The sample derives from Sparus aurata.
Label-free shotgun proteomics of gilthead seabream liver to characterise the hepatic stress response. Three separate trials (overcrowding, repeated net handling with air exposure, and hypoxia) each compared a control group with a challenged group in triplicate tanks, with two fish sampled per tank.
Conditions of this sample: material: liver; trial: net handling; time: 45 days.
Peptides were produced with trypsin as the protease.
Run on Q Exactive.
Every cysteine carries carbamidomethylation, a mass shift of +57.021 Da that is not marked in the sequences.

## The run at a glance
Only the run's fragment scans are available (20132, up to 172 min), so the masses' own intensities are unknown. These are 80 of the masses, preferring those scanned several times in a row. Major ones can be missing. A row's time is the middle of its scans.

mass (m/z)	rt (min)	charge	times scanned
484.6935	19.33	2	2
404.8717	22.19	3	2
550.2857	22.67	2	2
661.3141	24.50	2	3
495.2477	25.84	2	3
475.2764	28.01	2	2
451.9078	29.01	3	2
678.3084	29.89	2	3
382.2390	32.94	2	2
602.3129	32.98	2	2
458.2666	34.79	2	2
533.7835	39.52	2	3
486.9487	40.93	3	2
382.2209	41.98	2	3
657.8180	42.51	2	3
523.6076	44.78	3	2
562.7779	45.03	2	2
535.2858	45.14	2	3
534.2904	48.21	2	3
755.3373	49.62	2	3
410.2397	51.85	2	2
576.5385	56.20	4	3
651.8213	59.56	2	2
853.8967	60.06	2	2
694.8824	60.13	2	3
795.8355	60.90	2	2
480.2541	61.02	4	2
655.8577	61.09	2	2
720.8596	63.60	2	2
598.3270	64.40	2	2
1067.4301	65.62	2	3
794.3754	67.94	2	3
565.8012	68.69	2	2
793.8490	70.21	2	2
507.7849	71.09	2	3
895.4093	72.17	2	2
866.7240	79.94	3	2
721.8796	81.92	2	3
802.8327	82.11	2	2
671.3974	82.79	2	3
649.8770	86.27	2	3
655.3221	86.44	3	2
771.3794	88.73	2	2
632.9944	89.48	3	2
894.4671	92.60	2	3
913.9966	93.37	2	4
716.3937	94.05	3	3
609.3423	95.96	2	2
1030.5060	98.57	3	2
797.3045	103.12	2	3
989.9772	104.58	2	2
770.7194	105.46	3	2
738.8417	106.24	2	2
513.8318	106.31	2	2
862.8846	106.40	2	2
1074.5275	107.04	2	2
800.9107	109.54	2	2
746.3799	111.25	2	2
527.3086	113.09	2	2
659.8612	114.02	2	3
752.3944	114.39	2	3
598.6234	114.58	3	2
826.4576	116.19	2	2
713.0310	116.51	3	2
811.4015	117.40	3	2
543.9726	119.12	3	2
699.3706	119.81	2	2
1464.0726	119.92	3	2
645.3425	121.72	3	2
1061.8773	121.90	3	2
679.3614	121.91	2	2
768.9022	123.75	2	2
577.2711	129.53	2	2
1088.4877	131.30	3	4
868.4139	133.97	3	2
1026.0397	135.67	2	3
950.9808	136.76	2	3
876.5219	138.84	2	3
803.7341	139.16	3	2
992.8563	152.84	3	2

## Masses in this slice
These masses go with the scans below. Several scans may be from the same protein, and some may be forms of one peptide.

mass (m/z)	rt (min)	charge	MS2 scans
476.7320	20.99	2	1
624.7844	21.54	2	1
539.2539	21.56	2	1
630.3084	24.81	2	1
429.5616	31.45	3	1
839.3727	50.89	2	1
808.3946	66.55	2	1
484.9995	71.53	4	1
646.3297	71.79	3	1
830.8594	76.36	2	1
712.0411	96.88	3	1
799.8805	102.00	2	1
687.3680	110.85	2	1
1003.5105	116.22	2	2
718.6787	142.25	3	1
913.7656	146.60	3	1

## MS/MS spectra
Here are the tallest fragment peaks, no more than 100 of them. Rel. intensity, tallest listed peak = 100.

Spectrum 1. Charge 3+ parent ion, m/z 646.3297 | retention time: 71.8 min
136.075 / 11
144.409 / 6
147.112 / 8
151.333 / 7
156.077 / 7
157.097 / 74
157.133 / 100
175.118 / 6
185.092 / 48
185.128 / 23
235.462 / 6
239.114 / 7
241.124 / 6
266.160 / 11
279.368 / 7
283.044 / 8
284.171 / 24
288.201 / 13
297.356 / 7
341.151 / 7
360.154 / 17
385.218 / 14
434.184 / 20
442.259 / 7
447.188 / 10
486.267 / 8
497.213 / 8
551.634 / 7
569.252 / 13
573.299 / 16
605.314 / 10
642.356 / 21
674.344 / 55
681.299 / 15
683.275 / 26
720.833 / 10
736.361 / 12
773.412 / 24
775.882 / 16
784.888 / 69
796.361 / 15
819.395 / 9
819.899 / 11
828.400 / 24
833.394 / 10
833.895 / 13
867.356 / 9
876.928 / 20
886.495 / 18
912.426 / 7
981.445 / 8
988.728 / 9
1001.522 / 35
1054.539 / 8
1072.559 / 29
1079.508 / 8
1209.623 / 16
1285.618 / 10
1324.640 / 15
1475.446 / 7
Putative peptide: AIPSPFDHADLVTSTTHK
Confidence in the match: secure, 99%
Competing matches: none found
From: Serine hydroxymethyltransferase (SHMT2, A0A671XUY7)
Marked peaks:
y(1)	147.112
PS-CO internal	157.097
a(2)	157.133
PS internal	185.092
b(2)	185.128
TH internal	239.114
y(2)-H2O	266.160
y(2)	284.171
PFD internal	360.154
y(3)	385.218
SPFD internal	447.188
y(4)	486.267
PFDH internal	497.213
y(5)	573.299
y(11)^2+	605.314
y(6)	674.344
PSPFDH internal	681.299
PFDHAD internal	683.275
y(13)^2+	736.361
y(7)	773.412
y(14)-H2O^2+	775.882
y(14)^2+	784.888
y(15)-H2O^2+	819.395
y(15)-H2O^2+ 13C	819.899
y(15)^2+	828.400
y(16)^2+	876.928
y(8)	886.495
y(9)	1001.522
y(10)-H2O	1054.539
y(10)	1072.559
y(11)	1209.623
y(12)	1324.640

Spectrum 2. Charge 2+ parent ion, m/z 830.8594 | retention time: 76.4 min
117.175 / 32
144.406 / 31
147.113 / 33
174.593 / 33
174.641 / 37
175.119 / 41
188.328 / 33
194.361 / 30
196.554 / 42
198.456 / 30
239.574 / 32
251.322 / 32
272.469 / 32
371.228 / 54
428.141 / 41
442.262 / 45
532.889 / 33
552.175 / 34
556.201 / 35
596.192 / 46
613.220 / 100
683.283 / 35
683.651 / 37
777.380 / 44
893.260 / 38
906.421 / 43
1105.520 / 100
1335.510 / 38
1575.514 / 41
Putative peptide: (pyro)-QSDNQGAAEEMEQLK
Confidence in the match: probable, 90%
Competing matches: none found
From: Ribosome binding protein 1a (RRBP1, A0A671YV38)
Marked peaks:
y(1)	147.113
y(3)-NH3	371.228
b(4)	428.141
b(5)	556.201
b(6)-NH3	596.192
b(6)	613.220
y(6)	777.380
y(7)	906.421
y(10)	1105.520

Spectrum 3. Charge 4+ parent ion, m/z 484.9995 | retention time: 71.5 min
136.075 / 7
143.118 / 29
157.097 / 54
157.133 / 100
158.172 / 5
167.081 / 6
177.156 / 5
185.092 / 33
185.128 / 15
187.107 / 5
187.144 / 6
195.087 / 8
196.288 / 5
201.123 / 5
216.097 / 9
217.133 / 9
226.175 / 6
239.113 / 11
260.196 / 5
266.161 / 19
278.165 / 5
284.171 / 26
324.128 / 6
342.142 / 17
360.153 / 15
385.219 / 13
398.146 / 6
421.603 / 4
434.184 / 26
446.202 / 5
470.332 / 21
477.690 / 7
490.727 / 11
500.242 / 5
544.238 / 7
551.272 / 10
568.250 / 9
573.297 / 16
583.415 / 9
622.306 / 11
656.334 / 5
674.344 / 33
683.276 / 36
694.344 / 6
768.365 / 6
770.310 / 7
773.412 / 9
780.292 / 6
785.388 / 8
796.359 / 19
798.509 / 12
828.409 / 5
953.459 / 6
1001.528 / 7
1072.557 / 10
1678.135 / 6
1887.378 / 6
Same neutral mass as scan 1, at another charge and at about the same time. Shared peaks include scan 1's y(2), y(3), y(5), y(6), y(7), y(9), y(10) and y(15)^2+.
Putative peptide: AIPSPFDHADLVTSTTHK
Confidence in the match: secure, 99%
Competing matches: none found
From: Serine hydroxymethyltransferase (SHMT2, A0A671XUY7)
Marked peaks:
a(2)	157.133
b(2)	185.128
y(2)-H2O	266.161
y(2)	284.171
DHA internal	324.128
PFD internal	360.153
y(3)	385.219
PSPFD internal	544.238
PFDHA internal	568.250
y(5)	573.297
y(6)-H2O	656.334
y(6)	674.344
PFDHAD internal	683.276
y(7)	773.412
y(15)^2+	828.409
y(9)	1001.528
y(10)	1072.557

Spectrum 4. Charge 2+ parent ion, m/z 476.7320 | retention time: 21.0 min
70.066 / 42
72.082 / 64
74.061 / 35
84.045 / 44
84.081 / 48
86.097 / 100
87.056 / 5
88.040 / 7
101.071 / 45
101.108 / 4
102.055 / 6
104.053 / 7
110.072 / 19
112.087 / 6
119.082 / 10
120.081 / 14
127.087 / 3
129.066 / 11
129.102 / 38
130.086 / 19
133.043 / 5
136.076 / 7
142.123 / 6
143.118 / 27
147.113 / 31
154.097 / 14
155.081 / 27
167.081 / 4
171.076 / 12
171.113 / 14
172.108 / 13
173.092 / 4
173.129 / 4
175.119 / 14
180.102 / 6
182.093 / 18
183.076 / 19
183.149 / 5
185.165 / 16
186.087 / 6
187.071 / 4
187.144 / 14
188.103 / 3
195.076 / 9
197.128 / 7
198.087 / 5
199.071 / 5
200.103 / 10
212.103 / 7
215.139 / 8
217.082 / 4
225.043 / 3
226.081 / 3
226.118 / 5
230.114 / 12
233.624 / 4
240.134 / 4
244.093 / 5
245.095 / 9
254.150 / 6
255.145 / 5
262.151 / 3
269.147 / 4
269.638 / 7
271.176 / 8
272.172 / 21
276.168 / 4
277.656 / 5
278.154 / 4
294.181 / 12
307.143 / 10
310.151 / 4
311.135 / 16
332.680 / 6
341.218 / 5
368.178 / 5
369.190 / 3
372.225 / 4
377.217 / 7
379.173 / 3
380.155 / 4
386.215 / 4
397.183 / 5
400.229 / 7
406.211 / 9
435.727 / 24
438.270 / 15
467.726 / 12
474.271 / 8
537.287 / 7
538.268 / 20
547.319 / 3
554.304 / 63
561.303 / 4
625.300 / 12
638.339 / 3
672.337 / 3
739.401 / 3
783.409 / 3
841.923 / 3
Putative peptide: QAQSPM(ox)FK
Confidence in the match: secure, 99%
Competing matches: none found
From: Serine hydroxymethyltransferase (SHMT2, A0A671XUY7)
Marked peaks:
imm P	70.066
imm Q-NH3	84.045
imm K-NH3	84.081
a(1)	101.071
imm K	101.108
imm M	104.053
imm F	120.081
y(1)-H2O	129.102
y(1)-NH3	130.086
y(1)	147.113
a(2)	172.108
b(2)-H2O	182.093
b(2)-NH3	183.076
b(2)	200.103
y(4)^2+	269.638
y(2)-H2O	276.168
y(2)	294.181
b(3)-H2O	310.151
b(3)-NH3	311.135
y(6)-H2O^2+	368.178
y(3)-CH4SO	377.217
b(4)-H2O	397.183
prec-H2O^2+	467.726
y(4)-CH4SO	474.271
y(4)	538.268
y(5)-CH4SO	561.303
y(5)	625.300

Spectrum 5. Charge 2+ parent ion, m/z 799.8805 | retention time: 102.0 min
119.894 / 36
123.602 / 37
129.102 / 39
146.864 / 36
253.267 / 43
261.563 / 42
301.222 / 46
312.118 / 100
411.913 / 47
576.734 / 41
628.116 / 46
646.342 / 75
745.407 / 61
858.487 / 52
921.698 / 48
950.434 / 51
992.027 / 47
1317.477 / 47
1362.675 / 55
Putative peptide: (pyro)-QEAAENDIVELEQK
Confidence in the match: probable, 90%
Competing matches: none found
From: Ribosome binding protein 1a (RRBP1, A0A671YV38)
Marked peaks:
y(1)-H2O	129.102
b(3)	312.118
y(5)	646.342
y(6)	745.407
y(7)	858.487

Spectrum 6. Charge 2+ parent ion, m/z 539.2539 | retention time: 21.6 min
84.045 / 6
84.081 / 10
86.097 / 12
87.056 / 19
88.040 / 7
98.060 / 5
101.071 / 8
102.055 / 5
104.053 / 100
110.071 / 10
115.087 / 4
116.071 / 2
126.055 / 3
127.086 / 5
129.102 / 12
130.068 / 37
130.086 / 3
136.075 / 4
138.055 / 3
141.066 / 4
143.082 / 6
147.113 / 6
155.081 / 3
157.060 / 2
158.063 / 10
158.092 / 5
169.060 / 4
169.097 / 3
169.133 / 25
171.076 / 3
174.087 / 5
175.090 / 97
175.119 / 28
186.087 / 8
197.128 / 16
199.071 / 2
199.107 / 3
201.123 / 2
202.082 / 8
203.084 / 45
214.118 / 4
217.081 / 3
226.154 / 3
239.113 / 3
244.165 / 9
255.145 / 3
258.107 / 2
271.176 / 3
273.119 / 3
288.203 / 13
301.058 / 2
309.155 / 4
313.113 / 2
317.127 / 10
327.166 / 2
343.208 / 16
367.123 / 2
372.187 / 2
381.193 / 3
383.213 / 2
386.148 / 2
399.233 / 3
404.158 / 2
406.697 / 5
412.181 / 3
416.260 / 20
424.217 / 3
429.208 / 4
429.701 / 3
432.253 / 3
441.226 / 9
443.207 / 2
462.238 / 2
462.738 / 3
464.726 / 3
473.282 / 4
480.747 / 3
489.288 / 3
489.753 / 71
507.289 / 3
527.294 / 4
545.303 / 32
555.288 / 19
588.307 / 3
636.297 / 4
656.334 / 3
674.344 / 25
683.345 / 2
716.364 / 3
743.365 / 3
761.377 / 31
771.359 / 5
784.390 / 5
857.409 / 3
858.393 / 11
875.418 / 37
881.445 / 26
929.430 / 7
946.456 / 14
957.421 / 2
Putative peptide: MANSEEQLR
Confidence in the match: secure, 99%
Competing matches: none found
From: Ribosome binding protein 1a (RRBP1, A0A671YV38)
Marked peaks:
imm E-H2O	84.045
imm L/I	86.097
imm N	87.056
imm Q	101.071
imm E	102.055
imm M	104.053
y(1)-NH3	158.092
NS-CO internal	174.087
a(2)	175.090
y(1)	175.119
AN internal	186.087
SE-H2O internal	199.071
NS internal	202.082
b(2)	203.084
SE internal	217.081
EQ internal	258.107
y(2)-NH3	271.176
ANS internal	273.119
y(2)	288.203
b(3)	317.127
y(6)-H2O^2+	372.187
y(6)^2+	381.193
b(4)-H2O	386.148
y(3)-NH3	399.233
b(4)	404.158
y(3)	416.260
y(7)-H2O^2+	429.208
y(7)-NH3^2+	429.701
y(8)-H2O^2+	464.726
y(4)-H2O	527.294
y(4)	545.303
y(5)-H2O	656.334
y(5)	674.344
y(6)-H2O	743.365
y(6)	761.377
y(7)-H2O	857.409
y(7)-NH3	858.393
y(7)	875.418
y(8)-NH3	929.430
y(8)	946.456
Apparently also in the isolation window: VPPTQPDAPR, 2+, precursor 539.29. Ions: b(2) 197.128, y(3) 343.208, y(5) 555.288, y(6) 683.345, y(7) 784.390, y(8) 881.445

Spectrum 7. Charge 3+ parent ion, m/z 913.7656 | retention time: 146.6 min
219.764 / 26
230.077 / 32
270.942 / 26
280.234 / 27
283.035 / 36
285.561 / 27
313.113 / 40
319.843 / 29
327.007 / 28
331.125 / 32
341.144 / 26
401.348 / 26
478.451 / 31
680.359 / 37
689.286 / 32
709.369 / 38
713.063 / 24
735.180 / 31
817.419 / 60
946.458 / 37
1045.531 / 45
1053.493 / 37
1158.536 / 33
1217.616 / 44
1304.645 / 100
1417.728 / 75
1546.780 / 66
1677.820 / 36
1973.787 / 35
Putative peptide: GVDNTFADELMELSTAVEHQEYIK
Confidence in the match: probable, 90%
Competing matches: none found
From: Complement component 1 Q subcomponent-binding protein, mitochondrial (C1QBP, A0A671TRC9)
Marked peaks:
DN internal	230.077
DNT-H2O internal	313.113
DNT internal	331.125
y(5)	680.359
y(12)^2+	709.369
y(6)	817.419
y(7)	946.458
y(8)	1045.531
y(18)^2+	1053.493
y(10)	1217.616
y(11)	1304.645
y(12)	1417.728
y(13)	1546.780
y(14)	1677.820

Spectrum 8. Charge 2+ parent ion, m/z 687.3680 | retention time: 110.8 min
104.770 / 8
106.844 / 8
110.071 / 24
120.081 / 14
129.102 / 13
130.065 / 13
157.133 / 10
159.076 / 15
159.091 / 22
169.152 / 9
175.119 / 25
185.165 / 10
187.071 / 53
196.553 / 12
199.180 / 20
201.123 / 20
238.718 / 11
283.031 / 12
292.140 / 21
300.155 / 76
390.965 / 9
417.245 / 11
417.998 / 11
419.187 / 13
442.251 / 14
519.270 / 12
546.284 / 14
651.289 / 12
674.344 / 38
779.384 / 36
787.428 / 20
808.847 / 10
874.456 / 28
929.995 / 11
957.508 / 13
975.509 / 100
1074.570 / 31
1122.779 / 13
Putative peptide: DALVTSIQEELR
Confidence in the match: secure, 99%
Competing matches: none found
From: Ribosome binding protein 1a (RRBP1, A0A671YV38)
Marked peaks:
a(2)	159.076
y(1)	175.119
b(2)	187.071
VT internal	201.123
b(3)	300.155
y(3)	417.245
y(4)	546.284
y(5)	674.344
y(6)	787.428
y(7)	874.456
y(8)	975.509
y(9)	1074.570

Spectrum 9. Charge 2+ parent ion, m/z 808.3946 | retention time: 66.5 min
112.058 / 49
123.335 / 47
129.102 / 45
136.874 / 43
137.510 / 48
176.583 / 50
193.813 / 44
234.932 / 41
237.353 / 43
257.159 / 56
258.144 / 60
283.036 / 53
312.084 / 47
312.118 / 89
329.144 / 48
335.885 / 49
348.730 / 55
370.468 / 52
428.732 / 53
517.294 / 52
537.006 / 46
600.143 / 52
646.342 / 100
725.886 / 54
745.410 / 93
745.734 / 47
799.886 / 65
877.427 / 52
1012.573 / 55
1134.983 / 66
Compared with scan 5, the neutral mass is about 17.03 Da heavier. Shared peaks include scan 5's y(5) and y(6). Shifted by that mass: that scan's b(3) to 329.144.
Putative peptide: QEAAENDIVELEQK
Confidence in the match: probable, 90%
Competing matches: none found
From: Ribosome binding protein 1a (RRBP1, A0A671YV38)
Marked peaks:
y(1)-H2O	129.102
y(2)-H2O	257.159
y(2)-NH3	258.144
b(3)-NH3	312.118
b(3)	329.144
y(4)	517.294
y(5)	646.342
y(6)	745.410
prec-NH3^2+	799.886

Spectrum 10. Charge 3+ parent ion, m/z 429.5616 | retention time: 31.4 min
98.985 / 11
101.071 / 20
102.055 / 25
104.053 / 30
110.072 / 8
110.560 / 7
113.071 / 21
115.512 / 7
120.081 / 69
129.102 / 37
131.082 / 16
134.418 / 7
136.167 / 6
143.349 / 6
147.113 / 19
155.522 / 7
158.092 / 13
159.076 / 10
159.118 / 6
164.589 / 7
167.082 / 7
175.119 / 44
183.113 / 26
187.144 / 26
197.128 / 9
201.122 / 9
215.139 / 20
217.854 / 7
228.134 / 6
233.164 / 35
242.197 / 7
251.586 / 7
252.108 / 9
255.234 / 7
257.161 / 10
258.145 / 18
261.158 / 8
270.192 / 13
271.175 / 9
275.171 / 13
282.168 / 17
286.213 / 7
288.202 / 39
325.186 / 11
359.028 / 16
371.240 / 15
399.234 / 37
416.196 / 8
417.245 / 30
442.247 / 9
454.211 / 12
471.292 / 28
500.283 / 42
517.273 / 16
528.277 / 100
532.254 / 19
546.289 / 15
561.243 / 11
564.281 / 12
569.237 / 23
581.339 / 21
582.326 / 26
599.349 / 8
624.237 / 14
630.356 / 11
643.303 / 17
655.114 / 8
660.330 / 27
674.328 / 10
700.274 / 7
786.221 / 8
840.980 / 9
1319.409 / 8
Putative peptide: RLEEVNEELR
Confidence in the match: secure, 99%
Competing matches: none found
From: Ribosome binding protein 1a (RRBP1, A0A671YV38)
Marked peaks:
imm E	102.055
y(1)-NH3	158.092
y(1)	175.119
a(2)	242.197
b(2)	270.192
y(2)-NH3	271.175
y(2)	288.202
a(3)	371.240
b(3)	399.234
y(3)	417.245
a(4)	500.283
b(4)	528.277
y(4)	546.289
y(5)-NH3	643.303
y(5)	660.330

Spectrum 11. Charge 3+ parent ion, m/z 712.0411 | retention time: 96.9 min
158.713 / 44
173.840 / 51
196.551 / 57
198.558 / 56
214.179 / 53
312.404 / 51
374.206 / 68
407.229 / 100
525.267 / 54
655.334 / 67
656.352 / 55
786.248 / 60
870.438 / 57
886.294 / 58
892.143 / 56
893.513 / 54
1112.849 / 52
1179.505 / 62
Putative peptide: KSEPAAAVDSADVPLYLPYK
Confidence in the match: uncertain, 60%
Competing matches: none found
From: Ribosome binding protein 1a (RRBP1, A0A671YV38), if the peptide is right
Marked peaks:
PLY internal	374.206
y(3)	407.229
PAAAVD internal	525.267
b(7)	655.334
y(7)	893.513

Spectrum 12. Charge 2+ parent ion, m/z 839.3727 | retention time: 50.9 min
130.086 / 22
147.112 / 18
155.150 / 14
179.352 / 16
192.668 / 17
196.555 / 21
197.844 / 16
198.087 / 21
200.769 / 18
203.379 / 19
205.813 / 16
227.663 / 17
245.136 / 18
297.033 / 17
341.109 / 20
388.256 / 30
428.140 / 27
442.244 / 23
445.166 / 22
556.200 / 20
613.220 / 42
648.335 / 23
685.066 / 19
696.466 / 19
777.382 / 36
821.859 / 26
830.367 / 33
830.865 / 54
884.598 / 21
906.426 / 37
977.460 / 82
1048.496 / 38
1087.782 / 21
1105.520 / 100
Against scan 2, the neutral mass is about 17.03 Da heavier. Shared peaks include scan 2's y(1), y(6), y(7) and y(10). Shifted by that mass: that scan's b(4) to 445.166.
Putative peptide: QSDNQGAAEEMEQLK
Confidence in the match: secure, 99%
Competing matches: none found
From: Ribosome binding protein 1a (RRBP1, A0A671YV38)
Marked peaks:
y(1)-NH3	130.086
y(1)	147.112
b(2)-H2O	198.087
y(3)	388.256
b(4)-NH3	428.140
b(4)	445.166
b(5)-NH3	556.200
b(6)-NH3	613.220
y(5)	648.335
y(6)	777.382
prec-H2O^2+	830.367
prec-NH3^2+	830.865
y(7)	906.426
y(8)	977.460
y(9)	1048.496
y(10)	1105.520

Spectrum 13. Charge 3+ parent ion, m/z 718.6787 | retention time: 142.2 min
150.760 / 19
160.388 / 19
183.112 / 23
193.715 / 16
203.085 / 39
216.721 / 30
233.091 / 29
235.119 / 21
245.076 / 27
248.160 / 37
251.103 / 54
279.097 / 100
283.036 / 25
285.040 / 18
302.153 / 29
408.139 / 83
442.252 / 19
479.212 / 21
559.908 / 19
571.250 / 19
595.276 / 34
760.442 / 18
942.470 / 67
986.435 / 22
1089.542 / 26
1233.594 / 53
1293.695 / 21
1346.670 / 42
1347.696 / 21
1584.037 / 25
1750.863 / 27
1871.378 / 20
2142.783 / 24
Putative peptide: YDEVMAVLGSFPHITMDTK
Confidence in the match: probable, 90%
Competing matches: none found
From: Translocation protein SEC63 homolog (SEC63, A0A671WH94)
Marked peaks:
MA internal	203.085
PH internal	235.119
DE internal	245.076
y(2)	248.160
a(2)	251.103
b(2)	279.097
VMA internal	302.153
b(3)	408.139
y(5)	595.276
y(8)	942.470
y(9)	1089.542
y(11)	1233.594
y(12)	1346.670

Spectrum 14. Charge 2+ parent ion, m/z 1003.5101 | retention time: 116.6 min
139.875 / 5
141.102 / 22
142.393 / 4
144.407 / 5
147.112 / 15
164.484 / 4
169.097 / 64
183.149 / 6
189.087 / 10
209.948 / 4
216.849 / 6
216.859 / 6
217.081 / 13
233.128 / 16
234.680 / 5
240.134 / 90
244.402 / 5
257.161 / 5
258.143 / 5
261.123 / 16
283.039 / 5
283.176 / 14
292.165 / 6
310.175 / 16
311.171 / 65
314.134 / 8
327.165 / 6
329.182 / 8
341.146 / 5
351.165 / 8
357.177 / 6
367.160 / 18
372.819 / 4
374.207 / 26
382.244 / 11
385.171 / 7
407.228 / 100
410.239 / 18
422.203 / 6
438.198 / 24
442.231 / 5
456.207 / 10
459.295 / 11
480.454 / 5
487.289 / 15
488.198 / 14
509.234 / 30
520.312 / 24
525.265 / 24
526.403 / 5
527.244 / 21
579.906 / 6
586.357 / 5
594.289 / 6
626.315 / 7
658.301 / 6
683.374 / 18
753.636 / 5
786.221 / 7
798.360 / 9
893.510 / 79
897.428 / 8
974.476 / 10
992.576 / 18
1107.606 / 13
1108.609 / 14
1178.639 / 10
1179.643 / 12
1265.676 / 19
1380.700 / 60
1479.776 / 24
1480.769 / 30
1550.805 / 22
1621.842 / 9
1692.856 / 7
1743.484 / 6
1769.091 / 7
Putative peptide: SEPAAAVDSADVPLYLPYK
Confidence in the match: secure, 99%
Competing matches: none found
From: Ribosome binding protein 1a (RRBP1, A0A671YV38)
Marked peaks:
PA-CO internal	141.102
y(1)	147.112
PA internal	169.097
a(2)	189.087
b(2)	217.081
PY-CO internal	233.128
PAA internal	240.134
PY internal	261.123
y(2)-H2O	292.165
y(2)	310.175
PAAA internal	311.171
b(3)	314.134
a(4)	357.177
b(4)-H2O	367.160
PLY internal	374.207
b(4)	385.171
y(3)	407.228
PAAAV internal	410.239
b(5)-H2O	438.198
b(5)	456.207
PLYL internal	487.289
b(6)-H2O	509.234
y(4)	520.312
PAAAVD internal	525.265
b(6)	527.244
b(7)	626.315
y(5)	683.374
y(7)	893.510
y(8)	992.576
y(9)	1107.606
y(9) 13C	1108.609
y(10)	1178.639
y(10) 13C	1179.643
y(11)	1265.676
y(12)	1380.700
y(13)	1479.776
y(13) 13C	1480.769
y(14)	1550.805
y(15)	1621.842

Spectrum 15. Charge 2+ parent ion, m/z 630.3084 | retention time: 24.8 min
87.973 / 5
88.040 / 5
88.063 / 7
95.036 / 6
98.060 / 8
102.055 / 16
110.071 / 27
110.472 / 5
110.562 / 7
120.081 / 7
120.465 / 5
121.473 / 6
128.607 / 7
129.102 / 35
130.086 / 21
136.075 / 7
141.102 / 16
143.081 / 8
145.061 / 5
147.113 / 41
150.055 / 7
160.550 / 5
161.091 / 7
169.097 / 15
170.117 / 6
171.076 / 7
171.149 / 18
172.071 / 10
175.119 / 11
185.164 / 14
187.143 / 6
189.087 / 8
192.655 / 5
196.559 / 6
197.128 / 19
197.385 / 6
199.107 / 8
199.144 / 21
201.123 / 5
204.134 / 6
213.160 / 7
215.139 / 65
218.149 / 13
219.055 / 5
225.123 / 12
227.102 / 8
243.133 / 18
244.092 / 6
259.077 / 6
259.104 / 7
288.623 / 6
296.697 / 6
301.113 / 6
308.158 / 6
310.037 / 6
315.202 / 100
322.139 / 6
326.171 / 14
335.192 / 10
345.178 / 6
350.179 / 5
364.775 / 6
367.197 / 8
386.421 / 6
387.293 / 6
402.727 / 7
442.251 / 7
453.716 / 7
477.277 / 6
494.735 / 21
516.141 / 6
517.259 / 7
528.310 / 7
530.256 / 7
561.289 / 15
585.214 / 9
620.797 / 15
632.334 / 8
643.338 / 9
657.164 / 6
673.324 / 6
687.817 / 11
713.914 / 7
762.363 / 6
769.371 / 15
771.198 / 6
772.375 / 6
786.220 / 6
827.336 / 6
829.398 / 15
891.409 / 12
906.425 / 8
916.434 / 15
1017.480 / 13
Putative peptide: ELTSGEDNVPAK
Confidence in the match: secure, 99%
Competing matches: none found
From: DNA topoisomerase I (TOP1, A0A671W4D3)
Marked peaks:
imm D	88.040
a(1)	102.055
y(1)-H2O	129.102
y(1)-NH3	130.086
y(1)	147.113
y(2)-NH3	201.123
a(2)	215.139
y(2)	218.149
b(2)-H2O	225.123
b(2)	243.133
y(3)	315.202
b(3)-H2O	326.171
y(5)	528.310
y(6)	643.338
y(7)	772.375
y(8)	829.398
y(9)	916.434
y(10)	1017.480

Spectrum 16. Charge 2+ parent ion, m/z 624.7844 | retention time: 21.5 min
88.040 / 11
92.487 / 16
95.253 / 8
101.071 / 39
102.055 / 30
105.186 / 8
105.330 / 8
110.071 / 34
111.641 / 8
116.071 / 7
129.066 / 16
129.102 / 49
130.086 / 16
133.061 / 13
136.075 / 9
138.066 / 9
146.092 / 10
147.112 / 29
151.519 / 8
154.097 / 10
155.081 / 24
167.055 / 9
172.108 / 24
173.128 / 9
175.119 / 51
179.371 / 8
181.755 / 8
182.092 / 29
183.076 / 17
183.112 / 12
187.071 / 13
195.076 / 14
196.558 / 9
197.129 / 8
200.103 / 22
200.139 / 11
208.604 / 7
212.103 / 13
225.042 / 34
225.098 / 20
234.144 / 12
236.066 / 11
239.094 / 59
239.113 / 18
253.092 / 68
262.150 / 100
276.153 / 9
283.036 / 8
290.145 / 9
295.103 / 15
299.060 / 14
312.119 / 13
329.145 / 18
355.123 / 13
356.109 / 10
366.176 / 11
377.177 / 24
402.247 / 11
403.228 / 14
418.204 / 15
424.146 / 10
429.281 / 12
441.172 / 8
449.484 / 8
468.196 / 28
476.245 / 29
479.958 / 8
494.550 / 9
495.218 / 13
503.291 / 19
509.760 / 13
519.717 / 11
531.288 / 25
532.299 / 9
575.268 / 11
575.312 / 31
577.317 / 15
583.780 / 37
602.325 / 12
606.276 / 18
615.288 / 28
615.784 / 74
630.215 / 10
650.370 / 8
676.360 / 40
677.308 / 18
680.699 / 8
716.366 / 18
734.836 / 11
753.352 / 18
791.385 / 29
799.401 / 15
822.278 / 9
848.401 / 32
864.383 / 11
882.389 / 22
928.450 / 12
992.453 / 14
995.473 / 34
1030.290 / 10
Putative peptide: QQEM(ox)NALQDR
Confidence in the match: secure, 99%
Competing matches: none found
From: Ribosome binding protein 1a (RRBP1, A0A671YV38)
Marked peaks:
imm D	88.040
a(1)	101.071
imm E	102.055
y(1)	175.119
b(2)-H2O	239.113
y(2)	290.145
y(3)	418.204
y(4)	531.288
y(5)	602.325
prec-H2O^2+	615.784
b(5)-NH3	630.215
y(6)	716.366
y(7)-CH4SO	799.401
y(8)-CH4SO	928.450
y(8)	992.453

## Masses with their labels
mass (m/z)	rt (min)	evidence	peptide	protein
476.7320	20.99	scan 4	QAQSPM(ox)FK	SHMT2
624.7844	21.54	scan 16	QQEM(ox)NALQDR	RRBP1
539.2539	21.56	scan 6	MANSEEQLR	RRBP1
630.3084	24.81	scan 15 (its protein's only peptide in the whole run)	ELTSGEDNVPAK	TOP1 (rests on one peptide)
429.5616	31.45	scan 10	RLEEVNEELR	RRBP1
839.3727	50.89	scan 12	QSDNQGAAEEMEQLK	RRBP1
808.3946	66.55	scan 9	QEAAENDIVELEQK	RRBP1
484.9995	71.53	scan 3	AIPSPFDHADLVTSTTHK	SHMT2
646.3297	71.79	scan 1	AIPSPFDHADLVTSTTHK	SHMT2
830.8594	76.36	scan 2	(pyro)-QSDNQGAAEEMEQLK	RRBP1
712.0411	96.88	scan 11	KSEPAAAVDSADVPLYLPYK (uncertain)	RRBP1, if the peptide is right
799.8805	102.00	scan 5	(pyro)-QEAAENDIVELEQK	RRBP1
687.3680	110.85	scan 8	DALVTSIQEELR	RRBP1
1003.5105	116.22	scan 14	SEPAAAVDSADVPLYLPYK	RRBP1
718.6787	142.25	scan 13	YDEVMAVLGSFPHITMDTK	SEC63
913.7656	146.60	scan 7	GVDNTFADELMELSTAVEHQEYIK	C1QBP

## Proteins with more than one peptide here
- Scans 1, 3 and 4: 2 peptides of Serine hydroxymethyltransferase (SHMT2, A0A671XUY7). These scans cover residues 277-294 and 354-361 of its 517 residues.
- Scans 2, 5, 6, 8, 9, 10, 12, 14 and 16: 7 peptides of Ribosome binding protein 1a (RRBP1, A0A671YV38). These scans cover residues 298-316, 417-426, 548-557, 669-682, 731-742, 864-872 and 905-919 of its 1092 residues. Scan 11 may belong here too.